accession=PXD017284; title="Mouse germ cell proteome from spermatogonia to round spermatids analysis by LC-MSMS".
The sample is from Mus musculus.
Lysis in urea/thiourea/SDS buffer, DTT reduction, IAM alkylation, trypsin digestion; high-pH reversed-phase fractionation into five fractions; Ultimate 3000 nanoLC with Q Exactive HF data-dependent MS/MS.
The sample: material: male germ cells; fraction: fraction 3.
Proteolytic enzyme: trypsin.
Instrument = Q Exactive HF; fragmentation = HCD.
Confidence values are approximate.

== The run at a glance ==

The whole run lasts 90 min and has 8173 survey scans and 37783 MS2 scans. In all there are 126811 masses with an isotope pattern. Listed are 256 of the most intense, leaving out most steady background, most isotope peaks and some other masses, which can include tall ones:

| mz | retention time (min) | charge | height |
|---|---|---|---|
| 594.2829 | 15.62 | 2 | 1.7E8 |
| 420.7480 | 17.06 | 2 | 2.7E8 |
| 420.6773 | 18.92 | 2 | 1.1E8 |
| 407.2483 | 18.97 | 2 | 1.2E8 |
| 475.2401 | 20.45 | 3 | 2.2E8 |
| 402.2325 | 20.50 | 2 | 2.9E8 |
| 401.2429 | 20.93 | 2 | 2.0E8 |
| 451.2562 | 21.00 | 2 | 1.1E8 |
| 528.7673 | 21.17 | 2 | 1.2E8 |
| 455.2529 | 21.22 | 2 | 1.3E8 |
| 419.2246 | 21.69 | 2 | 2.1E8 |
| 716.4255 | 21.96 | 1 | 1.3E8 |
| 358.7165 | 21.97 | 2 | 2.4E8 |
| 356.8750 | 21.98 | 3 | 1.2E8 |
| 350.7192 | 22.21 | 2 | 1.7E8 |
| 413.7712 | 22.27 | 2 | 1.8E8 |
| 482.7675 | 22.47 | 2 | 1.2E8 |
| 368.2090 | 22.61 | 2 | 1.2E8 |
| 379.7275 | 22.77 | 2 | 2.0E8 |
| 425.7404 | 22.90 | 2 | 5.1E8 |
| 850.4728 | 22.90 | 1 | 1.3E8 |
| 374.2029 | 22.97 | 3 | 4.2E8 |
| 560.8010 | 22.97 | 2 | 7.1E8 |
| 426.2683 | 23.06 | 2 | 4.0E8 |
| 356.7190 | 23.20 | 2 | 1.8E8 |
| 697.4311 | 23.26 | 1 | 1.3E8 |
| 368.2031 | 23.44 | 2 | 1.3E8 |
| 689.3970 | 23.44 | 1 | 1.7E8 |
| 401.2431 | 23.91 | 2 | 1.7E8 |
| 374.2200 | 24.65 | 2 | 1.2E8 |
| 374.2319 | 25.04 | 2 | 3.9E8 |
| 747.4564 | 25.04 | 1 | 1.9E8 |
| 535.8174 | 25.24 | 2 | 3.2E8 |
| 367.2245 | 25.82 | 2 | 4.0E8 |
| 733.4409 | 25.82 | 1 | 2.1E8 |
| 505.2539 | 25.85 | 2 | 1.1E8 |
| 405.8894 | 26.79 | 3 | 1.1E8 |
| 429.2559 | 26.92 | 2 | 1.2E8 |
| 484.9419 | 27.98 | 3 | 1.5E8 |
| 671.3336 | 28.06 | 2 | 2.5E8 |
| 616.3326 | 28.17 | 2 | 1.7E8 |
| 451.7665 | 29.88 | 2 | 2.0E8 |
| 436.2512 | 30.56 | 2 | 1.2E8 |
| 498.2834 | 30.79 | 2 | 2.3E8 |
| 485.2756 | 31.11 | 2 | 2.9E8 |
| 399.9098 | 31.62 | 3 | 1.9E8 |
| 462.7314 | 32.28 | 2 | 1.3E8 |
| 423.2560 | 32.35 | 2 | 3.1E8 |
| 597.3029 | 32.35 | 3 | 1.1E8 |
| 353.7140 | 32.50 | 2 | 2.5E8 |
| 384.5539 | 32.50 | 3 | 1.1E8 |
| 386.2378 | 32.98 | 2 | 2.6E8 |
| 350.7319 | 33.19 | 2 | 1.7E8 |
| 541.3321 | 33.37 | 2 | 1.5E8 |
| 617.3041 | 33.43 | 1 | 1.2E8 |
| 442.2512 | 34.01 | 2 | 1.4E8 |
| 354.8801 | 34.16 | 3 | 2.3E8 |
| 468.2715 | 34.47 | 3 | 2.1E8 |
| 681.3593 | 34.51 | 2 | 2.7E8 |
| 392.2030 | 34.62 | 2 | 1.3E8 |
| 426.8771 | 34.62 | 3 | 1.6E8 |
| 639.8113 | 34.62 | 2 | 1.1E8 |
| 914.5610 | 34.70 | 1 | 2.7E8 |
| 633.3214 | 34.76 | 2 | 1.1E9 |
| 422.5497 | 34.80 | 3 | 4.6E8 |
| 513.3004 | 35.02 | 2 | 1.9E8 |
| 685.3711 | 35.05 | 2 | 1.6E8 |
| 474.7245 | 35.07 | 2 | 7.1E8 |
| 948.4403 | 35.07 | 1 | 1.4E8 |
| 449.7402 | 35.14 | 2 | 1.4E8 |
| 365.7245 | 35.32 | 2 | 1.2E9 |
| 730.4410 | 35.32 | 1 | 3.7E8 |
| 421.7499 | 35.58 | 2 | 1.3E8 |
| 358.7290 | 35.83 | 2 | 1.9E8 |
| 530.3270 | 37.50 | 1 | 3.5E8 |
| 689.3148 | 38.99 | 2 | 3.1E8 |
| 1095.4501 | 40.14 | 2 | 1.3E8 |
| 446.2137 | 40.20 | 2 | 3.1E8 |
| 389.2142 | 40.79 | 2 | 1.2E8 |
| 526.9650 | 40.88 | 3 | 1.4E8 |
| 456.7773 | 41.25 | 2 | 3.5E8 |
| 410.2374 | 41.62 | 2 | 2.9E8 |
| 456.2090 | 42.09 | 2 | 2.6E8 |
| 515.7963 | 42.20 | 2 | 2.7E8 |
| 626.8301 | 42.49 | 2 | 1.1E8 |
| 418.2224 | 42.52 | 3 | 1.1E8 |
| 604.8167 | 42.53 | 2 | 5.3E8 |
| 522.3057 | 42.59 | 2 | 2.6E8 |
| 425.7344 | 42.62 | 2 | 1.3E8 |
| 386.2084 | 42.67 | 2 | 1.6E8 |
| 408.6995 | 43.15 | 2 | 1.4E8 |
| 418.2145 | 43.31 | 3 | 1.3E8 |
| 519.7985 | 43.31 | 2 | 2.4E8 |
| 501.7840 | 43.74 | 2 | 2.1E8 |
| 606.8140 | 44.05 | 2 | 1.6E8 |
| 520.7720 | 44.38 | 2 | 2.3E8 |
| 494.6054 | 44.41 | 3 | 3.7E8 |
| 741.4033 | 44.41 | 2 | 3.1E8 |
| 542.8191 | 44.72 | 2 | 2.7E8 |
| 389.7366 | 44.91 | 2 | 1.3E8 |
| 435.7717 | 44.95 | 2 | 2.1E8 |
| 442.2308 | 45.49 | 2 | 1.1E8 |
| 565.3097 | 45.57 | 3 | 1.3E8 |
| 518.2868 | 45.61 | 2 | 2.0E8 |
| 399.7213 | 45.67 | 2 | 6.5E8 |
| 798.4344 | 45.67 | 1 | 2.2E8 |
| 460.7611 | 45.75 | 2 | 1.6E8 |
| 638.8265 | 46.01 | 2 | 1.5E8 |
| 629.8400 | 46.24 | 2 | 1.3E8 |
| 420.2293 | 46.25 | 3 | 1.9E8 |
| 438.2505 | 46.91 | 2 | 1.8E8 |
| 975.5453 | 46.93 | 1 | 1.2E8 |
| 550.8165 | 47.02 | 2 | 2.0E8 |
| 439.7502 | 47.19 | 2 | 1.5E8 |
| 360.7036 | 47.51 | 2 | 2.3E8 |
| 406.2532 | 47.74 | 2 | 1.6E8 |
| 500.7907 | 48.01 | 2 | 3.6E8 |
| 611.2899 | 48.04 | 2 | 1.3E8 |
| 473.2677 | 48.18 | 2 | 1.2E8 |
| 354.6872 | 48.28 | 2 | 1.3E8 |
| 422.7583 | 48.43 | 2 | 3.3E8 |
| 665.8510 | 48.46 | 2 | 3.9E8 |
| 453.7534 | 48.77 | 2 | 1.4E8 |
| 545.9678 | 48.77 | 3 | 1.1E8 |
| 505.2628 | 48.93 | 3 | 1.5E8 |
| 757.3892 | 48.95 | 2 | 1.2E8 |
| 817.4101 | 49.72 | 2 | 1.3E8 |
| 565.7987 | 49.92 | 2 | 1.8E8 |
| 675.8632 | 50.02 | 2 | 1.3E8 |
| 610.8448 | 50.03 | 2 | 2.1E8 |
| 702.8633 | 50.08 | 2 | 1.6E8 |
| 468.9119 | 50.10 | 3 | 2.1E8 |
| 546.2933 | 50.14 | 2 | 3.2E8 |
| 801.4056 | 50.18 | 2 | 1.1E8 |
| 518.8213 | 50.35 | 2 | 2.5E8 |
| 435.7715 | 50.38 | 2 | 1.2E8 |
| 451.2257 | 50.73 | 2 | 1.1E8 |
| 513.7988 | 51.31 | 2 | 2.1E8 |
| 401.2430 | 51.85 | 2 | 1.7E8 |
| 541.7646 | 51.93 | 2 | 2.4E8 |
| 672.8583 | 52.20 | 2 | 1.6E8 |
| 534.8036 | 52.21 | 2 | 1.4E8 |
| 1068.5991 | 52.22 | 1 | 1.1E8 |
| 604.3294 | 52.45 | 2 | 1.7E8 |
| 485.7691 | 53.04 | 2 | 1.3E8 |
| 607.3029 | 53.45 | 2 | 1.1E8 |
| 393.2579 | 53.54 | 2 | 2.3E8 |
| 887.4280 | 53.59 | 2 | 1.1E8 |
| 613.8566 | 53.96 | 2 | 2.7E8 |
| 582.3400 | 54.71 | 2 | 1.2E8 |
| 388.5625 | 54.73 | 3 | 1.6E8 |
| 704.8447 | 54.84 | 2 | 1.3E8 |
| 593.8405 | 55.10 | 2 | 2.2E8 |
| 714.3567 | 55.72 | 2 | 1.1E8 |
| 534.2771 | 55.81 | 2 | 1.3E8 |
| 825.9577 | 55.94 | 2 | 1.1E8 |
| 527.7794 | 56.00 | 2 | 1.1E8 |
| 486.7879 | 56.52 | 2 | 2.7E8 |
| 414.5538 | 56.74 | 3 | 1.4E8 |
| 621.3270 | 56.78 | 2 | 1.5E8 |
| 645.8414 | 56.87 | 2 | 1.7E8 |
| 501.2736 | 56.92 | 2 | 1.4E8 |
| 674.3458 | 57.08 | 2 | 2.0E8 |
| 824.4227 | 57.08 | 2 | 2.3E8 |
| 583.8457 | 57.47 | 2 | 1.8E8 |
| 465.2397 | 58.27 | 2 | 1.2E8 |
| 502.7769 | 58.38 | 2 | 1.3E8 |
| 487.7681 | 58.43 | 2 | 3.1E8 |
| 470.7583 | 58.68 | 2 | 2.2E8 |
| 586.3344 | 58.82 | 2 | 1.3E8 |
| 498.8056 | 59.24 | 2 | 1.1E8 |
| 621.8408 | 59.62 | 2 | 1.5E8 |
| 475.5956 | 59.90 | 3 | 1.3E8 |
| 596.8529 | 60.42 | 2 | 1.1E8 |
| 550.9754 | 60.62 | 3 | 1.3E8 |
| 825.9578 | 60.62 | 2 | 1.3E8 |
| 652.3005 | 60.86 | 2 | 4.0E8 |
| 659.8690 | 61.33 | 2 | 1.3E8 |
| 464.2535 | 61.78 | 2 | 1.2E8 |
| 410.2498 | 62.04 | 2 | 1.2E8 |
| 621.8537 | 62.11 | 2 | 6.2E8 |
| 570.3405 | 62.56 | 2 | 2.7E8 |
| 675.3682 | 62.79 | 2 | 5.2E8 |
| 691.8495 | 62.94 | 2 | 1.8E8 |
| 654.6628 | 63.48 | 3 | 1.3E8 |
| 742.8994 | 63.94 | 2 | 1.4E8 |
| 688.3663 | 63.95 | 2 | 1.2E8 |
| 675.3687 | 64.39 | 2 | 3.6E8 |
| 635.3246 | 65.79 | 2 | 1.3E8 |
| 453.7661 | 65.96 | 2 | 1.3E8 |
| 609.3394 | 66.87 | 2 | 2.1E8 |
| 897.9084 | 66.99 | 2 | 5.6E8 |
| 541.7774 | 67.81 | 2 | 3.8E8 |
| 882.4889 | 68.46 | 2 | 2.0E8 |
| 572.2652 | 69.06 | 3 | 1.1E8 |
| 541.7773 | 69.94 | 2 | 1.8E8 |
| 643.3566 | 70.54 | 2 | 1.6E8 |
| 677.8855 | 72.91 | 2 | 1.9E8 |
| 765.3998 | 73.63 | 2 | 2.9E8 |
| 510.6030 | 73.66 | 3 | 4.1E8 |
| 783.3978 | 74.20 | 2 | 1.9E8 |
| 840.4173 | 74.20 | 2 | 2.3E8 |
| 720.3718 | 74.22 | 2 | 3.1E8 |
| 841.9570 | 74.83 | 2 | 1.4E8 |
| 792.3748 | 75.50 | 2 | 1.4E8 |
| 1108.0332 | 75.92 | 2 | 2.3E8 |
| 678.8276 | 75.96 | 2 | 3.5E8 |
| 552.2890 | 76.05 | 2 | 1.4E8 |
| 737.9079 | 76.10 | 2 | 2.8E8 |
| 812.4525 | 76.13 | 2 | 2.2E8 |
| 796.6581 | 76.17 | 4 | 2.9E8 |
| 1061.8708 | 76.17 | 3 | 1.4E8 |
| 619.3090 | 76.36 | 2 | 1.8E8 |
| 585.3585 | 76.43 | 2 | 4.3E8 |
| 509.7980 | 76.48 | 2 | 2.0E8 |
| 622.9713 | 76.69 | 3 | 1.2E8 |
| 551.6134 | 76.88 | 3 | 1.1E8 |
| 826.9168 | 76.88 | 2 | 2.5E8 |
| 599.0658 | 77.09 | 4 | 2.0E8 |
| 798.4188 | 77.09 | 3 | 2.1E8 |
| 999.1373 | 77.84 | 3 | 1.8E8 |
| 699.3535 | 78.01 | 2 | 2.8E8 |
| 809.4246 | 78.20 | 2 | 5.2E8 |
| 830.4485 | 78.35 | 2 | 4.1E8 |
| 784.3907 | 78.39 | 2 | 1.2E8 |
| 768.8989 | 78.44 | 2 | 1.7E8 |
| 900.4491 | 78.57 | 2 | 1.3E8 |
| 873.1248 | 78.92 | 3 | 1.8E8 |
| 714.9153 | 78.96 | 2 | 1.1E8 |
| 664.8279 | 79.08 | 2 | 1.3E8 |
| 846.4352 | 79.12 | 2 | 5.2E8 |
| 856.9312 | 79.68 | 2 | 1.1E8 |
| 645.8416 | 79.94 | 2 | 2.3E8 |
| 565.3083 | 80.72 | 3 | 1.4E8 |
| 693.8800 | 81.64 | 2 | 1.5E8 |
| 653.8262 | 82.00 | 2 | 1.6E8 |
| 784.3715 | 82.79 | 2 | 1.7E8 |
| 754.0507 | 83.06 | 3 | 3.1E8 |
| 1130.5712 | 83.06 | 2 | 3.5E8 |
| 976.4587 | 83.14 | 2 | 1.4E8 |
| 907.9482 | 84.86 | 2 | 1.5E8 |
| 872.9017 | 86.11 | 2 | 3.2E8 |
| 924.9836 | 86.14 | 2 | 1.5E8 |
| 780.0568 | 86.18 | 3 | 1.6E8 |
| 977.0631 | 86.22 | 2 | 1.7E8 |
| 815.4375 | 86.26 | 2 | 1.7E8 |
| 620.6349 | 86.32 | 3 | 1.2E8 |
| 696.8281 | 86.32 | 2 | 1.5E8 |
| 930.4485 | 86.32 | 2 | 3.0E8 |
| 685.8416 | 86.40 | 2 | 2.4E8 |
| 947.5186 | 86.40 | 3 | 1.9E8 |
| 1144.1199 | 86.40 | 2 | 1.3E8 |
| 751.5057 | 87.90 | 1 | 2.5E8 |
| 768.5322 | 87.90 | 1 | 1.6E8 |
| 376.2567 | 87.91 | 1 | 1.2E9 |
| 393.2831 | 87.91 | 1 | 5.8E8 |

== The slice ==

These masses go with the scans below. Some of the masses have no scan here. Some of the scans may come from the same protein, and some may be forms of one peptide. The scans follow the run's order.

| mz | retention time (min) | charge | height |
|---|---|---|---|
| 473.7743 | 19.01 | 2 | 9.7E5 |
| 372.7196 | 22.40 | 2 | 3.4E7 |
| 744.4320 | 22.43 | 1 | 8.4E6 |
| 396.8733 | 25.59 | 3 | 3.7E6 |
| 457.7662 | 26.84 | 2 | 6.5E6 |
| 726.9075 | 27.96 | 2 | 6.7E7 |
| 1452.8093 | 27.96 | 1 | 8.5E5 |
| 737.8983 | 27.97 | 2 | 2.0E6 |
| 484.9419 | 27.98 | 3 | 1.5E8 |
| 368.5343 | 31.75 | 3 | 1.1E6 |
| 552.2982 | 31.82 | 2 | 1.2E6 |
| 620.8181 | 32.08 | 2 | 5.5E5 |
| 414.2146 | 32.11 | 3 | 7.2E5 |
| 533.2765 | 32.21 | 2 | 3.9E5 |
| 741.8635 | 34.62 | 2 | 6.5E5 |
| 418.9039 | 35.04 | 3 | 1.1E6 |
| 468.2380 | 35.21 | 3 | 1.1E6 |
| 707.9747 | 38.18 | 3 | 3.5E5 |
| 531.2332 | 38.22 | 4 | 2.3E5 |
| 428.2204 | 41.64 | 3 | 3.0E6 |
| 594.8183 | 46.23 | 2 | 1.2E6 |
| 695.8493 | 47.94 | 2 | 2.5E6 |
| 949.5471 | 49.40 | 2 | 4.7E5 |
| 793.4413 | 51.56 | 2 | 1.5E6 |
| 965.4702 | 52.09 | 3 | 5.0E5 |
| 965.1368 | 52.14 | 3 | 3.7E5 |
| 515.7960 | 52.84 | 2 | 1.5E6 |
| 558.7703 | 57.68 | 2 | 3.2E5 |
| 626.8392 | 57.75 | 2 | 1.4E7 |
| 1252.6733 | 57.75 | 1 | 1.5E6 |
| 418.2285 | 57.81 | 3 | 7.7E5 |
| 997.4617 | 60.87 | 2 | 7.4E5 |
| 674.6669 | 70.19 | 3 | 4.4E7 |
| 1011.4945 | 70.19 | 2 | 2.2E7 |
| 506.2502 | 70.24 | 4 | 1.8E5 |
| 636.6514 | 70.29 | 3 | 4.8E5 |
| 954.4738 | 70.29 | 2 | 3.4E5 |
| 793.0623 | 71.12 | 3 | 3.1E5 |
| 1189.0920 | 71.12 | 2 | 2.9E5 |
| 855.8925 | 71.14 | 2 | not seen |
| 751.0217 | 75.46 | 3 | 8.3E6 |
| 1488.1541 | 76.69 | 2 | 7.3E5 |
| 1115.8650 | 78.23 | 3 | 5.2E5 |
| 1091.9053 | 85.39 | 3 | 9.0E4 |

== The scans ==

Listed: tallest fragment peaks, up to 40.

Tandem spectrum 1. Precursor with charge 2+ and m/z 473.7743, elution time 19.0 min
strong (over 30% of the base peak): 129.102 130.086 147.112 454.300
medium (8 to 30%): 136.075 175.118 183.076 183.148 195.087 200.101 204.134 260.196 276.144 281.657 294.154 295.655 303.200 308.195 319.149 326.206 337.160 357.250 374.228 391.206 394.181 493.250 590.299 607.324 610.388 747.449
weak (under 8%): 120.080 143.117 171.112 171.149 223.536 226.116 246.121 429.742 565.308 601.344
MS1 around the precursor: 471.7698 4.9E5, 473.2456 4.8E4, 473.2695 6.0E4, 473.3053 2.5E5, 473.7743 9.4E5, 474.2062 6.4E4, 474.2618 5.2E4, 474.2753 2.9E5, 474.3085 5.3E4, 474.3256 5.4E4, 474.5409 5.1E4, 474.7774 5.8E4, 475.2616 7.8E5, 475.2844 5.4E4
Fragment ions: y1 +K 147.112, y2 +L 260.196, y3 +P 357.250, y4 +P 454.300, y6 +GV 610.388, y7 +H 747.449, y7 2+ 374.228, b2 +AQ 200.101, b3 +H 337.160, b4 +G 394.181, b5 +V 493.250, b6 +P 590.299, b6 2+ 295.655, y1-H2O 129.102, y1-NH3 130.086, y8-NH3 2+ 429.742, b2-NH3 183.076, b3-H2O 319.149, int HG 195.087, int HGV 294.154, int PPL 308.195, int HGVP 391.206
Shortlist: {"AQHGVPPLK": 0.99}

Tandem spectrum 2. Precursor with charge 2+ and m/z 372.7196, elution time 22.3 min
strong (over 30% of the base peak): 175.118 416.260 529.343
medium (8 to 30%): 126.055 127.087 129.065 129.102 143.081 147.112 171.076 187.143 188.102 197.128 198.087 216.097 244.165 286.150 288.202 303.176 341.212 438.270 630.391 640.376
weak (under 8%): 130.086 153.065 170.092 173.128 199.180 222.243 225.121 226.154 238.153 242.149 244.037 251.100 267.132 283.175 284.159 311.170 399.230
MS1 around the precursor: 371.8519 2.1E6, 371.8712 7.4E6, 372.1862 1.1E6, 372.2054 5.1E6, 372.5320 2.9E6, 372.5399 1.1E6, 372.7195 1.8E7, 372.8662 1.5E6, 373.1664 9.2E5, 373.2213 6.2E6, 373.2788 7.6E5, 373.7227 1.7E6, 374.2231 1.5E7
Fragment ions: y1 +R 175.118, y2 +Q 303.176, y3 +L 416.260, y4 +L 529.343, b2 +GA 129.065, b3 +S 216.097, y2-NH3 286.150, y3-NH3 399.230, b3-H2O 198.087, b4-H2O 311.170, a3 188.102, int LQ 242.149
Shortlist: {"GASLLQR": 0.98}

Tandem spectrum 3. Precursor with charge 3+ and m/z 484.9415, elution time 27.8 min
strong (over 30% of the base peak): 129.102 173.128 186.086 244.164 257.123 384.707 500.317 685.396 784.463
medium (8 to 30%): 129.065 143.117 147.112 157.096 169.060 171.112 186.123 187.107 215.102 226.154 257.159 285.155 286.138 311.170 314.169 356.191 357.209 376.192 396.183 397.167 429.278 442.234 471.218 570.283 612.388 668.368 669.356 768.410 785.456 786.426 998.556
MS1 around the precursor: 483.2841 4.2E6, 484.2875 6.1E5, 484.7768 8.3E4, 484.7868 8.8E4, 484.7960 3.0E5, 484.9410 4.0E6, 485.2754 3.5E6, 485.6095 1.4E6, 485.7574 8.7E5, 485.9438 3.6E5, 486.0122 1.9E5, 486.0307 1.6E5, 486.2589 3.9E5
Fragment ions: y1 +K 147.112, y2 +P 244.164, y4 +GK 429.278, y5 +A 500.317, y7 +GQ 685.396, y8 +V 784.463, y10 +DV 998.556, b2 +VG 157.096, b3 +Q 285.155, b4 +A 356.191, b6 +VD 570.283, b7 +V 669.356, y2-H2O 226.154, y7-NH3 668.368, a2 129.102, a3 257.159, int AG 129.065, int AV-CO 143.117, int AV 171.112, int GQ 186.086, int GK 186.123, int VD-CO 187.107, int VD 215.102, int GQA 257.123, int AVD 286.138, int VDV 314.169
Shortlist: {"VGQAVDVVGQAGKPK": 0.99}

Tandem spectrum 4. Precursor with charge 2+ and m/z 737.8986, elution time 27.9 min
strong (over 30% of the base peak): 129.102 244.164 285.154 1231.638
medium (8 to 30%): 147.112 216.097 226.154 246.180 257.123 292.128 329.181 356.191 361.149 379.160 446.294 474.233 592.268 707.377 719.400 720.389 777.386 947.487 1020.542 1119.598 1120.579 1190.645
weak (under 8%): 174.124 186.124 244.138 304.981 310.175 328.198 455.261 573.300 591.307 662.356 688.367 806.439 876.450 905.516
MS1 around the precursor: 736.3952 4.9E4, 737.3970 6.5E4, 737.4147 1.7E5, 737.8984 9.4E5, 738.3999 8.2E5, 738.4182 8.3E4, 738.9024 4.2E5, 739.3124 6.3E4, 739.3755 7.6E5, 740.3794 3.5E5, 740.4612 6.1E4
Fragment ions: none made
Shortlist: no peptide assigned

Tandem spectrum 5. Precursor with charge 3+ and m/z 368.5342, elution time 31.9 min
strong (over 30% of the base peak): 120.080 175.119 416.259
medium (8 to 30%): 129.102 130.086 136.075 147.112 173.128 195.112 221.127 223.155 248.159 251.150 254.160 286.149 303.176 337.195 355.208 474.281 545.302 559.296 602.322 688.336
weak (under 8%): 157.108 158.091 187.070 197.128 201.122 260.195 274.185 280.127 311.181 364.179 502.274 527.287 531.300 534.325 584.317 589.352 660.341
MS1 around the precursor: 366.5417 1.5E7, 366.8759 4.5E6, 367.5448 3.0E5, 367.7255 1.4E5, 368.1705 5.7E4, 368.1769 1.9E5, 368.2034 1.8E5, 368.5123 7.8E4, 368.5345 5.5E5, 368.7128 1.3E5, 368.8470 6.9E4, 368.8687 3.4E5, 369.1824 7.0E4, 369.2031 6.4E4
Fragment ions: y1 +R 175.119, y2 +Q 303.176, y3 +L 416.259, y4 +E 545.302, y5 +G 602.322, b2 +RP 254.160, b3 +T 355.208, b4 +F 502.274, b5 +G 559.296, b6 +E 688.336, y1-H2O 157.108, y1-NH3 158.091, y2-NH3 286.149, y4-H2O 527.287, y5-H2O 584.317, b3-H2O 337.195, a4 474.281, a5 531.300, a6 660.341, int GE 187.070, imm. F 120.080
Shortlist: {"RPTFGELQR": 0.99}

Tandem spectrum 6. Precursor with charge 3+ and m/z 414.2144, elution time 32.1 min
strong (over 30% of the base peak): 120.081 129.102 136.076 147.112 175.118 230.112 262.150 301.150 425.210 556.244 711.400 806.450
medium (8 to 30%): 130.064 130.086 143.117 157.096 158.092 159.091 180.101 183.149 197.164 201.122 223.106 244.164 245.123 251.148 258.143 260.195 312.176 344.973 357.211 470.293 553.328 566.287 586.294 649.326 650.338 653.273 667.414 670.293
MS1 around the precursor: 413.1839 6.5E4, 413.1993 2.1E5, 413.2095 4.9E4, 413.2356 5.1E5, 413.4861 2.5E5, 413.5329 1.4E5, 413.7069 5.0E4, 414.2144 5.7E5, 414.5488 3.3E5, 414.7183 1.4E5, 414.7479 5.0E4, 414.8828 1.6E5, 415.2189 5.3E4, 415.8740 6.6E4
Fragment ions: y1 +R 175.118, y2 +S 262.150, y3 +Y 425.210, y4 +M 556.244, y5 +N 670.293, b2 +KE 258.143, b3 +V 357.211, b4 +L 470.293, y1-NH3 158.092, y2-NH3 245.123, y5-NH3 653.273, b5-H2O 553.328, imm. Y 136.076
Shortlist: {"KEVLTNMYSR": 0.99}

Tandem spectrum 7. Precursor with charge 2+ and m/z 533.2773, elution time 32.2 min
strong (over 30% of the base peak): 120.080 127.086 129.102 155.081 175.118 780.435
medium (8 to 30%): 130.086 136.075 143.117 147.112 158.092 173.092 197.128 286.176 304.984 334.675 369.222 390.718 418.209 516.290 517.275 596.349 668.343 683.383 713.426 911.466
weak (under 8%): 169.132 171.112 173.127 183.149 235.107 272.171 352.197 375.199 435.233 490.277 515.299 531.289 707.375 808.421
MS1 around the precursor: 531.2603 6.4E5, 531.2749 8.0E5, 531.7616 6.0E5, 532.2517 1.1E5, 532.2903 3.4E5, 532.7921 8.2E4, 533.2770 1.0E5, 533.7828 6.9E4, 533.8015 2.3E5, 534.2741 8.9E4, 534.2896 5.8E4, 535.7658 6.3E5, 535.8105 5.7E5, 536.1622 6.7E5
Fragment ions: y1 +R 175.118, y2 +P 272.171, y3 +P 369.222, y6 +GGI 596.349, y7 +S 683.383, y8 +P 780.435, y8 2+ 390.718, y9 +M 911.466, b2 +GP 155.081, y1-NH3 158.092, y3-NH3 352.197, a2 127.086, int GI-CO 143.117, int GI 171.112
Shortlist: {"GPMPSGGIPPR": 0.99}

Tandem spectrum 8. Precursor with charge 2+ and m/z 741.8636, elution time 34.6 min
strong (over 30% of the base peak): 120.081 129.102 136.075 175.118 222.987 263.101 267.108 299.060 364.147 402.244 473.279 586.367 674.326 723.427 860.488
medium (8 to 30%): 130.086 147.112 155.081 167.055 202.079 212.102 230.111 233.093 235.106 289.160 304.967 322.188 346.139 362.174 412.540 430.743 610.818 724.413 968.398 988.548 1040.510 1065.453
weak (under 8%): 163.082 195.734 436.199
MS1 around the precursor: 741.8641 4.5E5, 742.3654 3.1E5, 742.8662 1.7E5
Fragment ions: y1 +R 175.118, y2 +N 289.160, y3 +L 402.244, y4 +A 473.279, y5 +L 586.367, y6 +H 723.427, y7 +H 860.488, y7 2+ 430.743, y8 +Q 988.548, y10 2+ +TM 610.818, b2 +FD 263.101, b3 +T 364.147, b3-H2O 346.139, a2 235.106, int TM 233.093, int HLA 322.188, imm. F 120.081
Shortlist: {"FDTMQHHLALNR": 0.99}

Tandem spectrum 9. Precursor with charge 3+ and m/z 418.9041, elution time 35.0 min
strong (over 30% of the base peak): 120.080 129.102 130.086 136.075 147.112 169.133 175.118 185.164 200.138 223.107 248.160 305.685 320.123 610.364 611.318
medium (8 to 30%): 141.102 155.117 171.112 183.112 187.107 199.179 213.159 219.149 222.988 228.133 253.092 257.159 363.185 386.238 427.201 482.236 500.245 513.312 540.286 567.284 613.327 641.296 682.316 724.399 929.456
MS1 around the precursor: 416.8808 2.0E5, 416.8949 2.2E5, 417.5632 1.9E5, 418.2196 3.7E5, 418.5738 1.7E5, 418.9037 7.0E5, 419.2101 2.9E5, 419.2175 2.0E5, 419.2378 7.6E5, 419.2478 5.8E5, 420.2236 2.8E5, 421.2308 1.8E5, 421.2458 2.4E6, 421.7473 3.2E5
Fragment ions: y1 +K 147.112, y2 +T 248.160, y3 +N[+0.9840] 363.185, y4 +H 500.245, y5 +I 613.327, y9 929.456, b2 +IV 213.159, y1-H2O 129.102, y1-NH3 130.086, y4-H2O 482.236, a2 185.164, int LGG 228.133
Shortlist: {"IVLGGTTIHN[+0.9840]TK": 0.99}

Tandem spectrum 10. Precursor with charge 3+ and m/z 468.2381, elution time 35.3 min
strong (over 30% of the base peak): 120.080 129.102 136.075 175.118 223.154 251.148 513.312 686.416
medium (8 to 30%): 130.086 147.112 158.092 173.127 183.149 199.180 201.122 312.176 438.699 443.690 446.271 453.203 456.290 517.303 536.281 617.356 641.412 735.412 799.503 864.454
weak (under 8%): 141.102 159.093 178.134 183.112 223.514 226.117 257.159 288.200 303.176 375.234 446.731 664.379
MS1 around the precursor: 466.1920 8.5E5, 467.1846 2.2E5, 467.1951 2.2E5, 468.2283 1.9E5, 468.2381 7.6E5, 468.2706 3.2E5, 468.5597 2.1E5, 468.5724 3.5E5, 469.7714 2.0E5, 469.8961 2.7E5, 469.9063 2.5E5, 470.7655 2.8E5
Fragment ions: y1 +R 175.118, y2 +L 288.200, y3 +S 375.234, y4 +A 446.271, y5 +A 517.303, y6 +F 664.379, y7 +A 735.412, y8 +E 864.454, y1-NH3 158.092, imm. F 120.080, y1-NH3 M+1 159.093
Shortlist: {"LNSSHEAFAASLR": 0.95}

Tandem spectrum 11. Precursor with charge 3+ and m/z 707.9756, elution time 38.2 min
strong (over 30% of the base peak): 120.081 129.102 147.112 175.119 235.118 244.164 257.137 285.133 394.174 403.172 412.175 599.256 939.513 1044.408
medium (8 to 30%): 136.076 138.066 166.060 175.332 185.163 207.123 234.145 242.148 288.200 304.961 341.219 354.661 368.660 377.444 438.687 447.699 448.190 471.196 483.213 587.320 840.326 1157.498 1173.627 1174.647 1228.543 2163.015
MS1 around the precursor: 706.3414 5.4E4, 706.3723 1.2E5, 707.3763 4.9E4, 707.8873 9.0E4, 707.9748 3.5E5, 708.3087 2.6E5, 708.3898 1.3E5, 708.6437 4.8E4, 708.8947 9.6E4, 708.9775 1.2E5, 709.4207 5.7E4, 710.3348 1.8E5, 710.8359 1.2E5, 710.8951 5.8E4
Fragment ions: y1 +K 147.112, y2 +S 234.145, y3 +C[+57.0215] 394.174, y7 840.326, y9 +GF 1044.408, y10 +L 1157.498, y11 +A 1228.543, b2 +HF 285.133, b4 +AD 471.196, b5 +Q 599.256, b6 2+ +H 368.660, b7 2+ +S 412.175, b8 2+ +A 447.699, b9 2+ +A 483.213, y1-H2O 129.102, y4-NH3 448.190, b7-H2O 2+ 403.172, b8-H2O 2+ 438.687, a2 257.137, int ALG 242.148, imm. F 120.081
Shortlist: {"HFADQHSAALGFTC[+57.0215]NAC[+57.0215]SK": 0.99}

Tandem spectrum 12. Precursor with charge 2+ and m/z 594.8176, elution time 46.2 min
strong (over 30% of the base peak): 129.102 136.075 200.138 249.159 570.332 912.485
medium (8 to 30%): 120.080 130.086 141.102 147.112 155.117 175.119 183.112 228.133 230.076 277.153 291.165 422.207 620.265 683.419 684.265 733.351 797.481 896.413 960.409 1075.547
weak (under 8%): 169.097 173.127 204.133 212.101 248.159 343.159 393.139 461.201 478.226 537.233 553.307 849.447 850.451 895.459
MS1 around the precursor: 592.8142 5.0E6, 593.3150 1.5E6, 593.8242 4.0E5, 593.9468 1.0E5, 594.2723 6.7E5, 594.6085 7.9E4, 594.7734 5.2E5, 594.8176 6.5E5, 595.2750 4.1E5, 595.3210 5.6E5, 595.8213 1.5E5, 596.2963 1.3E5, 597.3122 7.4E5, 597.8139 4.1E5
Fragment ions: y1 +R 175.119, y5 570.332, y6 +I 683.419, y8 +N[+0.9840]N 912.485, y9 +Y 1075.547, b2 +IY 277.153, y5-NH3 553.307, y8-NH3 895.459, a2 249.159, int N[+0.9840]NI 343.159, int YN[+0.9840]N 393.139, imm. Y 136.075
Shortlist: {"IYN[+0.9840]NIPANLR": 0.70, "IYNN[+0.9840]IPANLR": 0.25}
Localization is not certain.

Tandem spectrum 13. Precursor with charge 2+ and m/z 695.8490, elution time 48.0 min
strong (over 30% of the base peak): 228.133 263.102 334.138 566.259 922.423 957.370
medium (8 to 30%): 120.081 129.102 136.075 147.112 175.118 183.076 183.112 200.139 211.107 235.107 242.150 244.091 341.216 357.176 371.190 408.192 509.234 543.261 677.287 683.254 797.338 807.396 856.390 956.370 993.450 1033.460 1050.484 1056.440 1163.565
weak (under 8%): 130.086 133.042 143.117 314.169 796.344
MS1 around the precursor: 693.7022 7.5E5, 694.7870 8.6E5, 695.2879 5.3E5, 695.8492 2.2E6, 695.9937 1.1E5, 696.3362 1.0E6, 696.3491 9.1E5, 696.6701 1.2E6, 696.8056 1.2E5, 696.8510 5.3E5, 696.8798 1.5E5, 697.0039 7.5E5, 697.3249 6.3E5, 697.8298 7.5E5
Fragment ions: y1 +K 147.112, y3 +C[+57.0215]T 408.192, y4 +T 509.234, y5 +G 566.259, y7 +LQ 807.396, y8 +D 922.423, y9 +Q 1050.484, y10 +L 1163.565, b2 +IN 228.133, b3 +L 341.216, y1-H2O 129.102, y1-NH3 130.086, y6-NH3 677.287, y9-NH3 1033.460, b2-NH3 211.107, a2 200.139, int LQ 242.150, int QD 244.091, int LQD 357.176, imm. C(cam) 133.042
Shortlist: {"INLQDLQGTC[+57.0215]TK": 0.99}
Probable co-eluting peptide: FDAVC[+57.0215]LTC[+57.0215]C[+57.0215]SR [z=2] - y1 175.118, b2 263.102, b3 334.138, y5 683.254, y6 796.344, y7 956.370

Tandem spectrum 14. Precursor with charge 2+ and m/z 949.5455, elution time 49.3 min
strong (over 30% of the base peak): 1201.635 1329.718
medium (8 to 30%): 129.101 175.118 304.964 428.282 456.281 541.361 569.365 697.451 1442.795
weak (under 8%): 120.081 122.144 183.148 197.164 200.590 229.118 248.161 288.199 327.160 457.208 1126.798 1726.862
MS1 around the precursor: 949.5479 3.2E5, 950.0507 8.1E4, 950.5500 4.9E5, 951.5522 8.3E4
Fragment ions: y1 +R 175.118, y11 1201.635, y12 +K 1329.718, y13 +I 1442.795, b4 456.281, b5 +I 569.365, b6 +K 697.451, a4 428.282, int VE 229.118
Shortlist: {"KVEVIKPLVVEAETTSR": 0.90}

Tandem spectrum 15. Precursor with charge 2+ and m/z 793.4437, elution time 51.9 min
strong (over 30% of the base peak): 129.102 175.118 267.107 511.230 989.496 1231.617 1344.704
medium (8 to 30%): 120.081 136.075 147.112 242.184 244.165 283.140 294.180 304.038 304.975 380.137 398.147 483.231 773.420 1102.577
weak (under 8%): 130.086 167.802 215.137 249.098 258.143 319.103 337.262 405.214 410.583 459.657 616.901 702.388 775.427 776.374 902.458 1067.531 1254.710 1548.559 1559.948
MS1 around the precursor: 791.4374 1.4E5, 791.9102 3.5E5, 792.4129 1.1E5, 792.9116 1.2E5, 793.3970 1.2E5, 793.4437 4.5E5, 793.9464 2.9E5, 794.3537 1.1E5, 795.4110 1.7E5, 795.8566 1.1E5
Fragment ions: y1 +R 175.118, y6 702.388, y7 +A 773.420, y8 +E 902.458, y9 +S 989.496, y10 +L 1102.577, y11 +E 1231.617, y12 +L 1344.704, b2 +LK 242.184
Shortlist: {"LKLELSEAQQSALR": 0.99}

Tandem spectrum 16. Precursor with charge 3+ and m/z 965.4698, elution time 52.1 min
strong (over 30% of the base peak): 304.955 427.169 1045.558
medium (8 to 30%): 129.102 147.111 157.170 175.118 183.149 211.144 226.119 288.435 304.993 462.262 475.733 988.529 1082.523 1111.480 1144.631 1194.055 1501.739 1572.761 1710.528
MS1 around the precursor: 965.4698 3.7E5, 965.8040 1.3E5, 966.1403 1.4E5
Fragment ions: y1 +R 175.118, y4 +SSL 462.262, y9 988.529, y10 +G 1045.558, y11 +V 1144.631, y15 1501.739, y16 +A 1572.761, b4 427.169, b11 1111.480, y22-H2O 2+ 1082.523, int PL-CO 183.149, int PL 211.144, int PQ 226.119
Shortlist: {"AM[+15.9949]HAPSTSSPQPLAGGNEVGPSTQLSSLR as its M+1 isotope": 0.90}

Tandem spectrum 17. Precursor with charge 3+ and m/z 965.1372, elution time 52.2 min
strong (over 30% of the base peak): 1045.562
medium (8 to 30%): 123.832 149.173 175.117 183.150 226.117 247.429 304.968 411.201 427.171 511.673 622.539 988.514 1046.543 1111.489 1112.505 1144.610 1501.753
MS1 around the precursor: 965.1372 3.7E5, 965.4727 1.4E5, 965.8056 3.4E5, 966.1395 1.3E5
Fragment ions: y1 +R 175.117, y10 1045.562, y11 +V 1144.610, y15 1501.753, b4 427.171, b11 1111.489, int PQ 226.117
Shortlist: {"AM[+15.9949]HAPSTSSPQPLAGGNEVGPSTQLSSLR": 0.60, "something else": 0.40}

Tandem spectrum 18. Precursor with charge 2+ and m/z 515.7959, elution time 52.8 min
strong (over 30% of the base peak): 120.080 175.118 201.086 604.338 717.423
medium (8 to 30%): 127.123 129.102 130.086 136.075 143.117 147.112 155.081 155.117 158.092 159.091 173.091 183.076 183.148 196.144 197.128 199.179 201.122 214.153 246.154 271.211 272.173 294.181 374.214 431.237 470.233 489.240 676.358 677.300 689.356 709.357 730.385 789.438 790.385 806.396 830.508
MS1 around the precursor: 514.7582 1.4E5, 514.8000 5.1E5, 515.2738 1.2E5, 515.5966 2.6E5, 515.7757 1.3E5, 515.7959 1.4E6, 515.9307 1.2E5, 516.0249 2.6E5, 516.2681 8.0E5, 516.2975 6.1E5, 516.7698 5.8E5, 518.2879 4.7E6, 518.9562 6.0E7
Fragment ions: y1 +R 175.118, y5 604.338, y6 +I 717.423, y7 +L 830.508, b2 +EA 201.086, y1-NH3 158.092, b2-H2O 183.076, a2 173.091
Shortlist: {"EALISQLTR": 0.99}

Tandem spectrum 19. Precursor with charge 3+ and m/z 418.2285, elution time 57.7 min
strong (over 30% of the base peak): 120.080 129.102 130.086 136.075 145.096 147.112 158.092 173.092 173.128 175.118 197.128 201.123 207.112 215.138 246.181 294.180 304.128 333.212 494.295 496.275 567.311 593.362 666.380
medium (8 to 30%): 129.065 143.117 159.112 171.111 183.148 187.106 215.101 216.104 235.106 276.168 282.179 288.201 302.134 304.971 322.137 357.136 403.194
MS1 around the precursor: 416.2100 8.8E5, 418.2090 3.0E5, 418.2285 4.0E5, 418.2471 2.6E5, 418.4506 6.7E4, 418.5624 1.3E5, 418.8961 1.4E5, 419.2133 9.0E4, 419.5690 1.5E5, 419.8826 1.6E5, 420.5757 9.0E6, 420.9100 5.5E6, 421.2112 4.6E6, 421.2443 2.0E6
Fragment ions: y1 +K 147.112, y2 +V 246.181, y3 +S 333.212, y4 +Y 496.275, y5 +A 567.311, y6 +V 666.380, b2 +TA 173.092, y1-H2O 129.102, y1-NH3 130.086, a2 145.096, int VDS 302.134, int AYS-H2O 304.128, int AYS 322.137, imm. Y 136.075
Shortlist: {"TAVDSLVAYSVK": 0.99}

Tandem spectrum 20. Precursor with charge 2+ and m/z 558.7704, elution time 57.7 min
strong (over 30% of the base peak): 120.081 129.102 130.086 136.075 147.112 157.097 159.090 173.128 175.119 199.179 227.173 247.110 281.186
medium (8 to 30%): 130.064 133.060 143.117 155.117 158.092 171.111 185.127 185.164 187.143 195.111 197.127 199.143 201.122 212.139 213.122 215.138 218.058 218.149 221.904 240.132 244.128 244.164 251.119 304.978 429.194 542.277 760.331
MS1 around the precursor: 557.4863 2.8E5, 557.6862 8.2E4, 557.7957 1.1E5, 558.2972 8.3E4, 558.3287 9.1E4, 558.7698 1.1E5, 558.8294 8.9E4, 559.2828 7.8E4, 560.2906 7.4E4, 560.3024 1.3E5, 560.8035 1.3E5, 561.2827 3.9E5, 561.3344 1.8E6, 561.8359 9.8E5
Fragment ions: y1 +K 147.112, y6 760.331, b2 +VG 157.097, b3 +S 244.128, y1-NH3 130.086, a2 129.102, imm. F 120.081, imm. Y 136.075
Shortlist: {"VGSIGFDYMK": 0.90}

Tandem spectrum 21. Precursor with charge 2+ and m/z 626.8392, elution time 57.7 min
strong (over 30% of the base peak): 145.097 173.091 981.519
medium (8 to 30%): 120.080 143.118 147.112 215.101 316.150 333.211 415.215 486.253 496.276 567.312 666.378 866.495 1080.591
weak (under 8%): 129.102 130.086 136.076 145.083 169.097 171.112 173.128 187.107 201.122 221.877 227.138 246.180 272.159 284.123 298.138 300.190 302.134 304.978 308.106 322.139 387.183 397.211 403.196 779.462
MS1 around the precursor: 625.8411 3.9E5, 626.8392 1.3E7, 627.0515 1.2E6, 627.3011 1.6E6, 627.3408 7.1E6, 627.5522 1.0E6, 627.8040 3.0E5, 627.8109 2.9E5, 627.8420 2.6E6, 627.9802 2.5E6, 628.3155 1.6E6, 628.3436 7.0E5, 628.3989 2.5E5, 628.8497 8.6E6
Same neutral mass as scan 19, in a different charge state and at about the same time. Recurring here: that scan's b2, y1, y2, y3, y4, y5 and y6.
Fragment ions: y1 +K 147.112, y2 +V 246.180, y3 +S 333.211, y4 +Y 496.276, y5 +A 567.312, y6 +V 666.378, y7 +L 779.462, y8 +S 866.495, y9 +D 981.519, y10 +V 1080.591, b2 +TA 173.091, b3 +V 272.159, b4 +D 387.183, y1-H2O 129.102, y1-NH3 130.086, a2 145.097, int AV-CO 143.118, int SV-H2O 169.097, int AV 171.112, int SL-CO 173.128, int SV 187.107, int SL 201.122, int VD 215.101, int VDS-H2O 284.123, int DSL-H2O 298.138, int SLV 300.190, int VDS 302.134, int DSL 316.150, int AYS 322.139, int VDSL 415.215, imm. Y 136.076
Shortlist: {"TAVDSLVAYSVK": 0.99}

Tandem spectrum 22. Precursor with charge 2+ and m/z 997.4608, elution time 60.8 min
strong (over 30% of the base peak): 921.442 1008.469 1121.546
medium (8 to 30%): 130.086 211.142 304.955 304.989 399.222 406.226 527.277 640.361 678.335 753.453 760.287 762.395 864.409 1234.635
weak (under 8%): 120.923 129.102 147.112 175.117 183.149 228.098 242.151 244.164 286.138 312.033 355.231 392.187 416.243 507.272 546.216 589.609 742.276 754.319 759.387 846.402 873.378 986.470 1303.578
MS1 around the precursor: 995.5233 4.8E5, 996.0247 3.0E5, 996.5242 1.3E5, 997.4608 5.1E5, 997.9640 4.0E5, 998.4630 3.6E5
Fragment ions: none made
Shortlist: not identified

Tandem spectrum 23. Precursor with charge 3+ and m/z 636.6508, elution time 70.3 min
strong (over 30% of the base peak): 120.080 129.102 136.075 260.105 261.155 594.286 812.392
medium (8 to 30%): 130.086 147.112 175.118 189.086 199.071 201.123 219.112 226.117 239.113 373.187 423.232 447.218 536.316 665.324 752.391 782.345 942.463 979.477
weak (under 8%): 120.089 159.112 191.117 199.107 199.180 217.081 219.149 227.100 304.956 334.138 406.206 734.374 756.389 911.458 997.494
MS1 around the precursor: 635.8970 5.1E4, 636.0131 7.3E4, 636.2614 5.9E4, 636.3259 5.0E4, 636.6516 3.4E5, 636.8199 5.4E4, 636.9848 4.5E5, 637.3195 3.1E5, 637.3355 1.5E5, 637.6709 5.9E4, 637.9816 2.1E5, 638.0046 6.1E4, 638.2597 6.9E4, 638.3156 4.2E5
Fragment ions: y1 +K 147.112, y2 +N 261.155, y4 +GE 447.218, y5 +F 594.286, y6 +A 665.324, y7 +F 812.392, y8 +V 911.458, b2 +HT 239.113, b4 +LA 423.232, b5 +L 536.316, b7 +TD 752.391, b10 +TGS 997.494, y1-H2O 129.102, y1-NH3 130.086, b7-H2O 734.374, b10-H2O 979.477, int TD-CO 189.086, int FA-CO 191.117, int TD-H2O 199.071, int TD 217.081, int FA 219.112, int FGE 334.138, imm. F 120.080
Shortlist: {"HTLALTDTGSVFAFGENK": 0.99}

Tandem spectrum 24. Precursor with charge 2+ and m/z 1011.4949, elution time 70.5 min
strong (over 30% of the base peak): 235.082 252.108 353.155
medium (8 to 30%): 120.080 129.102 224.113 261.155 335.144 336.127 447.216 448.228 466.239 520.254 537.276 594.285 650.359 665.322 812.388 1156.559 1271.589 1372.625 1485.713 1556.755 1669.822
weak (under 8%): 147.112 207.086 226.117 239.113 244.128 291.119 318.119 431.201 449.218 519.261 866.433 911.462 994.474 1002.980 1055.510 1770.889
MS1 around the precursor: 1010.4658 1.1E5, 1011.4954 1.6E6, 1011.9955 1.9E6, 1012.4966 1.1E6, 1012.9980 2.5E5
Against scan 23, the neutral mass is about 114.04 Da heavier. Recurring here: that scan's y1, y2, y4, y5, y6, y7 and y8. Moved by the same mass: that scan's b2 to 353.155 (b3 here), b4 to 537.276 (b5 here), b5 to 650.359 (b6 here), b7 to 866.433 (b8 here).
Fragment ions: y1 +K 147.112, y2 +N 261.155, y4 +GE 447.216, y5 +F 594.285, y6 +A 665.322, y7 +F 812.388, y8 +V 911.462, y10 +GS 1055.510, y11 +T 1156.559, y12 +D 1271.589, y13 +T 1372.625, y14 +L 1485.713, y15 +A 1556.755, y16 +L 1669.822, y17 +T 1770.889, b2 +NH 252.108, b3 +T 353.155, b4 +L 466.239, b5 +A 537.276, b6 +L 650.359, b8 +TD 866.433, y1-H2O 129.102, y2-NH3 244.128, b2-NH3 235.082, b3-H2O 335.144, b3-NH3 336.127, b4-H2O 448.228, b5-H2O 519.261, b5-NH3 520.254, a2 224.113, precursor-NH3 2+ 1002.980, int HT 239.113, imm. F 120.080
Shortlist: {"NHTLALTDTGSVFAFGENK": 0.99}

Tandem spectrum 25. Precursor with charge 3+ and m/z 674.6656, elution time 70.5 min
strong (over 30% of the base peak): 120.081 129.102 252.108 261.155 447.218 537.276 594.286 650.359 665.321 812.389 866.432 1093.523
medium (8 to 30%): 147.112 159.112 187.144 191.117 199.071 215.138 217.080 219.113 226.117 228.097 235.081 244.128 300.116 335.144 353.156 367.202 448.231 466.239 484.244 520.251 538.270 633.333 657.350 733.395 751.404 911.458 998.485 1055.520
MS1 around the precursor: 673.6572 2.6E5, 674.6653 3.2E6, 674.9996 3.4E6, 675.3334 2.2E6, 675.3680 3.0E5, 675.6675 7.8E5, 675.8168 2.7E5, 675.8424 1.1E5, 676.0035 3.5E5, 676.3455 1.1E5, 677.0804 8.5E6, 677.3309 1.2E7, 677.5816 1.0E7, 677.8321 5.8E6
Same neutral mass as scan 24, in a different charge state and at about the same time. Recurring here: that scan's y1, y2, y4, y5, y6, y7, y8 and y10.
Fragment ions: y1 +K 147.112, y2 +N 261.155, y4 +GE 447.218, y5 +F 594.286, y6 +A 665.321, y7 +F 812.389, y8 +V 911.458, y9 +S 998.485, y10 +G 1055.520, b2 +NH 252.108, b3 +T 353.156, b4 +L 466.239, b5 +A 537.276, b6 +L 650.359, b7 +T 751.404, b8 +D 866.432, b9 2+ +T 484.244, y1-H2O 129.102, y2-NH3 244.128, b2-NH3 235.081, b3-H2O 335.144, b4-H2O 448.231, b5-NH3 520.251, b6-NH3 633.333, b7-H2O 733.395, b7-H2O 2+ 367.202, b11-H2O 1093.523, int TL-CO 187.144, int FA-CO 191.117, int TD-H2O 199.071, int TL 215.138, int TD 217.080, int FA 219.113, imm. F 120.081
Shortlist: {"NHTLALTDTGSVFAFGENK": 0.99}

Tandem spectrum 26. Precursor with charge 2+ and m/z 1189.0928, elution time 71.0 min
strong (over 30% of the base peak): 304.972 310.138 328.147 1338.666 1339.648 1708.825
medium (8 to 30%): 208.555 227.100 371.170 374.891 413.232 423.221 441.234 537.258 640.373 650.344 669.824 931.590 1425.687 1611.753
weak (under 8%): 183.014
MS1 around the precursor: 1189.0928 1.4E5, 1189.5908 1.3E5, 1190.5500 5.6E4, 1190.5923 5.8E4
Fragment ions: y14 1338.666, y14 2+ 669.824, y15 +S 1425.687, y16 +W 1611.753, y17 +P 1708.825, b5-H2O 537.258, b6-H2O 650.344, int PE 227.100, int PET-H2O 310.138, int PET 328.147, int PWS 371.170, int LPET 441.234
Shortlist: {"NLPETIPWSPPPSVGASGTPESR as its M+1 isotope": 0.60, "something else": 0.40}

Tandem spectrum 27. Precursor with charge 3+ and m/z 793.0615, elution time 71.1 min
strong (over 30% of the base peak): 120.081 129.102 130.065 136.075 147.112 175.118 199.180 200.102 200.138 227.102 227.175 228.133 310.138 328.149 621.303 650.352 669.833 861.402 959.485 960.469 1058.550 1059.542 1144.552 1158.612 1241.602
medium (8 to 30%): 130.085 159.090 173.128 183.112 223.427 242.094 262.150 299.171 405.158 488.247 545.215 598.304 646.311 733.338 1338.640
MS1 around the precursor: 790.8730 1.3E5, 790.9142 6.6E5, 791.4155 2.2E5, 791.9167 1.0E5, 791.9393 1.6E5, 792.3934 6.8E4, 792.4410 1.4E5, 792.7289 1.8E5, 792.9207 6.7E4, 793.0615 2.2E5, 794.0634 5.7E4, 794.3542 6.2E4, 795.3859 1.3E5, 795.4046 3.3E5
Fragment ions: y1 +R 175.118, y2 +S 262.150, y4 +PE 488.247, y6 +GT 646.311, y7 +S 733.338, y9 +GA 861.402, y10 +V 960.469, y12 +PS 1144.552, y13 +P 1241.602, y13 2+ 621.303, y14 +P 1338.640, y14 2+ 669.833, b2 +NL 228.133, b6-H2O 650.352, a2 200.138, int PE 227.102, int PET-H2O 310.138, int PET 328.149, imm. W 159.090
Shortlist: {"NLPETIPWSPPPSVGASGTPESR as its M+1 isotope": 0.99}

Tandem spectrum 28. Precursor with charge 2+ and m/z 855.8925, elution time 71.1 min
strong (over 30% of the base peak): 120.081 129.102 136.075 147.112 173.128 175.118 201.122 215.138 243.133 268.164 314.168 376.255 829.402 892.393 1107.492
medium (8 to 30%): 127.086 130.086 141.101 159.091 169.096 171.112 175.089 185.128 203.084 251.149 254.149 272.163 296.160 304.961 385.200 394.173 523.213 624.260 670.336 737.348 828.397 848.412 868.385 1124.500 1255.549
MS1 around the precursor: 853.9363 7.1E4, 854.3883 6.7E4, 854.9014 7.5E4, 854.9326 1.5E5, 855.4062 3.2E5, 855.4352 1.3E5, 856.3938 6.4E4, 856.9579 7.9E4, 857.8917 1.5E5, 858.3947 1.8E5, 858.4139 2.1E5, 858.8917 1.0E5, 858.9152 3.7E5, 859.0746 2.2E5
Fragment ions: y1 +K 147.112, y3 +SC[+57.0215] 394.173, y4 +E 523.213, y5 +T 624.260, y6 +L 737.348, y7 +M 868.385, y9 +QQ 1124.500, y10 +M 1255.549, b2 +EI 243.133, b3 +A 314.168, y1-H2O 129.102, y1-NH3 130.086, b3-H2O 296.160, a2 215.138
Shortlist: {"EIAAAMQQMLTESC[+57.0215]K": 0.99}

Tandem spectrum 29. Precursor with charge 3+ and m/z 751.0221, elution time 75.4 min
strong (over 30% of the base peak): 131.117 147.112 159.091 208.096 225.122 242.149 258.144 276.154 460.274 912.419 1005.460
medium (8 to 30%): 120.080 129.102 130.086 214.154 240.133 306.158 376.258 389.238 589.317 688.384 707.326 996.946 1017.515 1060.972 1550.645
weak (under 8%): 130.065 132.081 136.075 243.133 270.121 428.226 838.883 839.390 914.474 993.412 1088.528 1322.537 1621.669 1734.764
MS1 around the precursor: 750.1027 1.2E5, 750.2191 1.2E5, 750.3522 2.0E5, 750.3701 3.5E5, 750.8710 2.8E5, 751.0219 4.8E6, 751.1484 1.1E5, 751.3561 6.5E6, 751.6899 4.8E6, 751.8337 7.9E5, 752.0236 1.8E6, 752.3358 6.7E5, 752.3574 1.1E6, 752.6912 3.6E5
Fragment ions: y6 688.384, y14 2+ 839.390, y15 +G 1734.764, b2 2+ +KK 129.102, b11 1322.537, b14 2+ +IQL 838.883
Shortlist: {"KKMEGDLN[+0.9840]EM[+15.9949]EIQLSQANR": 0.25, "KKM[+15.9949]EGDLN[+0.9840]EMEIQLSQANR": 0.10, "something else": 0.65}
Localization is not certain.

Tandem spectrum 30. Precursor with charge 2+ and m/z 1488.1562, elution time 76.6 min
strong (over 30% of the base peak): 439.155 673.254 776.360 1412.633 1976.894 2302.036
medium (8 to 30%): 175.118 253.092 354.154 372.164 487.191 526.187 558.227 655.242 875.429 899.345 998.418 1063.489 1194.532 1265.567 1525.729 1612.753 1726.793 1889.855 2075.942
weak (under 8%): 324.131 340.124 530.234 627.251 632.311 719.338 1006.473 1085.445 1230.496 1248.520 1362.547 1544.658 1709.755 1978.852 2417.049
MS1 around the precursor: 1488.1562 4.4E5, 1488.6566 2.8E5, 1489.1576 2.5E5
Fragment ions: y1 +R 175.118, y6 632.311, y7 +S 719.338, y8 +G 776.360, y9 +V 875.429, y10 +M 1006.473, y11 +G 1063.489, y12 +M 1194.532, y13 +A 1265.567, y14 +F 1412.633, y15 +I 1525.729, y16 +S 1612.753, y17 +N 1726.793, y18 +Y 1889.855, y19 +S 1976.894, y20 +V 2075.942, y22 +PE 2302.036, y23 +D 2417.049, b3 +FSH 372.164, b4 +D 487.191, b5 +A 558.227, b6 +D 673.254, b8 +PE 899.345, b9 +V 998.418, b10 +S 1085.445, b11 +Y 1248.520, b12 +N 1362.547, b15 +SIF 1709.755, b3-H2O 354.154, b6-H2O 655.242, b11-H2O 1230.496, b14-H2O 1544.658, a5 530.234, int HD 253.092, int HDA 324.131, int SHD 340.124, int HDAD 439.155
Shortlist: {"FSHDADPEVSYNSIFAMGMVGSGTNNAR as its M+1 isotope": 0.99}

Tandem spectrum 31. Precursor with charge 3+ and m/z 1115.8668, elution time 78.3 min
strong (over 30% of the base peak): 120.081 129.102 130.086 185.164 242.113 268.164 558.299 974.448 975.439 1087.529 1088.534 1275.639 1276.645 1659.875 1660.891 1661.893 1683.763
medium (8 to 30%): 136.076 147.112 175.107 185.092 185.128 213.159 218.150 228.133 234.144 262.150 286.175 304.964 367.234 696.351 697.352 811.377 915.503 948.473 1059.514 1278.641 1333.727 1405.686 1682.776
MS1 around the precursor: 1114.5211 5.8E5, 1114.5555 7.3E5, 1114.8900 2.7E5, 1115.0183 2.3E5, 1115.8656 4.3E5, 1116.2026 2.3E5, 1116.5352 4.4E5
Fragment ions: y1 +K 147.112, y2 +S 234.144, y8 948.473, y11 +SLQ 1276.645, y12 +E 1405.686, y23 2+ 1278.641, b2 +LV 213.159, y1-H2O 129.102, y1-NH3 130.086, y9-NH3 1059.514, a2 185.164
Shortlist: {"LVSSSNAMENASHQASVQVESLQEQLNMVSK": 0.60, "something else": 0.40}

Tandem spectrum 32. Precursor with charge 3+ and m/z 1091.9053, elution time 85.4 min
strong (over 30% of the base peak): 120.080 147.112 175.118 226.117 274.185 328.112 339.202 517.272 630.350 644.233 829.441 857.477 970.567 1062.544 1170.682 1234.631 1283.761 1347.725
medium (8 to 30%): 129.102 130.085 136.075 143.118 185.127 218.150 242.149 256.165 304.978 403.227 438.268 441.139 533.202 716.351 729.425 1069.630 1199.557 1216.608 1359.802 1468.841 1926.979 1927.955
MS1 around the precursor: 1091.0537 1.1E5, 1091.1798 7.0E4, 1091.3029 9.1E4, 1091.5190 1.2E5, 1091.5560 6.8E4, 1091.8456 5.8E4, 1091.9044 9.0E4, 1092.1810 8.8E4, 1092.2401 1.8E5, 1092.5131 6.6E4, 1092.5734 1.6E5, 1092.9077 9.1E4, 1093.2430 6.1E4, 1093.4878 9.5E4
Fragment ions: y1 +R 175.118, y3 +VE 403.227, y4 +N 517.272, y5 +L 630.350, y6 +V 729.425, y7 +Q 857.477, y8 +L 970.567, y9 +V 1069.630, y10 +T 1170.682, y11 +L 1283.761, y13 +GQ 1468.841, y17 1926.979, b9 1062.544, b11 +TA 1234.631, b12 +L 1347.725, b11-H2O 1216.608, int AL 185.127, int QL 242.149, int PDD 328.112, int PDDMGQ 644.233
Shortlist: {"VLDLHENQLTALPDDMGQLTVLQVLNVER": 0.99}

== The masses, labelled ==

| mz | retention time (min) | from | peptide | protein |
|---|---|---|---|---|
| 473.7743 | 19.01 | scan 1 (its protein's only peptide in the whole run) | AQHGVPPLK | Glipr2 (rests on one peptide) |
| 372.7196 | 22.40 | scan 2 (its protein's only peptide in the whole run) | GASLLQR | Khnyn (rests on one peptide) |
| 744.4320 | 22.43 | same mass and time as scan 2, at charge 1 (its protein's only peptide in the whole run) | GASLLQR | Khnyn (rests on one peptide) |
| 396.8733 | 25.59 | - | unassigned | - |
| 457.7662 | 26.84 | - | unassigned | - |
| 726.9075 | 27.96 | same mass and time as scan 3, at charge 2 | VGQAVDVVGQAGKPK | Psmd2 |
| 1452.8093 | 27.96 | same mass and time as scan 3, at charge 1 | VGQAVDVVGQAGKPK | Psmd2 |
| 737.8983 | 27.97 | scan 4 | unassigned | - |
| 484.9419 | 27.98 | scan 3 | VGQAVDVVGQAGKPK | Psmd2 |
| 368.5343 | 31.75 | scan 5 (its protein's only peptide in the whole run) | RPTFGELQR | Ankzf1 (rests on one peptide) |
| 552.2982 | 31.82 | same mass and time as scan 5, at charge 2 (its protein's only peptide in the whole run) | RPTFGELQR | Ankzf1 (rests on one peptide) |
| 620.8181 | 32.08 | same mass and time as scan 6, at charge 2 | KEVLTNMYSR | Dis3l2 |
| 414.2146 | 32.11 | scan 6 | KEVLTNMYSR | Dis3l2 |
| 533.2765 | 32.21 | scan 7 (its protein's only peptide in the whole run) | GPMPSGGIPPR | Cstf2t (rests on one peptide) |
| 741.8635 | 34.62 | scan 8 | FDTMQHHLALNR | Map1b |
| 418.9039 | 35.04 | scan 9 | IVLGGTTIHN[+0.9840]TK | Vps45 |
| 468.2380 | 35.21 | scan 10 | LNSSHEAFAASLR | Dstyk |
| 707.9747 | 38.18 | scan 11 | HFADQHSAALGFTC[+57.0215]NAC[+57.0215]SK | Fam221a |
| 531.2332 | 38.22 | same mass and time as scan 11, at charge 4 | HFADQHSAALGFTC[+57.0215]NAC[+57.0215]SK | Fam221a |
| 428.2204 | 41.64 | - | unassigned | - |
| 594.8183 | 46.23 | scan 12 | IYN[+0.9840]NIPANLR (site uncertain) | Clpx |
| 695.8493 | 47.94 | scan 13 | INLQDLQGTC[+57.0215]TK | Hmgcr |
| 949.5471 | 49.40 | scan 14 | KVEVIKPLVVEAETTSR | Hmgcr |
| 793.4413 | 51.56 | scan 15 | LKLELSEAQQSALR | Trip11 |
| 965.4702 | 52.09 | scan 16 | AM[+15.9949]HAPSTSSPQPLAGGNEVGPSTQLSSLR as its M+1 isotope | Fam221a |
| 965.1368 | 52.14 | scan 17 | AM[+15.9949]HAPSTSSPQPLAGGNEVGPSTQLSSLR (uncertain) | Fam221a, if the peptide is right |
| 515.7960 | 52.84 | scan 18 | EALISQLTR | Myh6 (or a close relative) |
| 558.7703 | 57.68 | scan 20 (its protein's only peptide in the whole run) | VGSIGFDYMK | Irgm2 (rests on one peptide) |
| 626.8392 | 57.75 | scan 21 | TAVDSLVAYSVK | Ckap4 |
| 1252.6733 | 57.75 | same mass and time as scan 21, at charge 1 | TAVDSLVAYSVK | Ckap4 |
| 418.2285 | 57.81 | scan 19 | TAVDSLVAYSVK | Ckap4 |
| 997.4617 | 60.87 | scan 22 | unassigned | - |
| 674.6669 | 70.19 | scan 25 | NHTLALTDTGSVFAFGENK | Rcc2 |
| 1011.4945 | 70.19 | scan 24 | NHTLALTDTGSVFAFGENK | Rcc2 |
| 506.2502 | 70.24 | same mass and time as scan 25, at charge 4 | NHTLALTDTGSVFAFGENK | Rcc2 |
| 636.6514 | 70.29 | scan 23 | HTLALTDTGSVFAFGENK | Rcc2 |
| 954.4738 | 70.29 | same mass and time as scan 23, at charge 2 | HTLALTDTGSVFAFGENK | Rcc2 |
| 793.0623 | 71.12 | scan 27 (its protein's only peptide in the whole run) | NLPETIPWSPPPSVGASGTPESR as its M+1 isotope | Pkn1 (rests on one peptide) |
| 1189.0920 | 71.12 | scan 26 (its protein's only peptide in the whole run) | NLPETIPWSPPPSVGASGTPESR as its M+1 isotope (uncertain) | Pkn1, if the peptide is right (rests on one peptide) |
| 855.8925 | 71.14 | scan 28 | EIAAAMQQMLTESC[+57.0215]K | Lrsam1 |
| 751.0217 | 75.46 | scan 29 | KKMEGDLN[+0.9840]EM[+15.9949]EIQLSQANR (only a guess) | Myh6, if the peptide is right |
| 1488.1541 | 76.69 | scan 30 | FSHDADPEVSYNSIFAMGMVGSGTNNAR as its M+1 isotope | Psmd2 |
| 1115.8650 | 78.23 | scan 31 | LVSSSNAMENASHQASVQVESLQEQLNMVSK (uncertain) | Trip11, if the peptide is right |
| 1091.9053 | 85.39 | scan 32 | VLDLHENQLTALPDDMGQLTVLQVLNVER | Lrsam1 |

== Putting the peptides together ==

- Scans 3 and 30: 2 peptides of 26S proteasome non-ATPase regulatory subunit 2 (Psmd2, Q8VDM4). These scans cover residues 713-740 and 846-860 of its 908 residues.
- Scans 11 and 16: 2 peptides of Protein FAM221A (Fam221a, Q8C790). These scans cover residues 128-146 and 234-262 of its 301 residues. Scan 17 may belong here too.
- Scans 13 and 14: 2 peptides of 3-hydroxy-3-methylglutaryl-coenzyme A reductase (Hmgcr, Q01237). These scans cover residues 396-412 and 873-884 of its 887 residues.
- Scans 23, 24 and 25: 2 peptides of Protein RCC2 (Rcc2, Q8BK67). These scans cover residues 210-228 of its 520 residues.
- Scans 28 and 32: 2 peptides of E3 ubiquitin-protein ligase LRSAM1 (Lrsam1, Q80ZI6). These scans cover residues 85-113 and 384-398 of its 727 residues.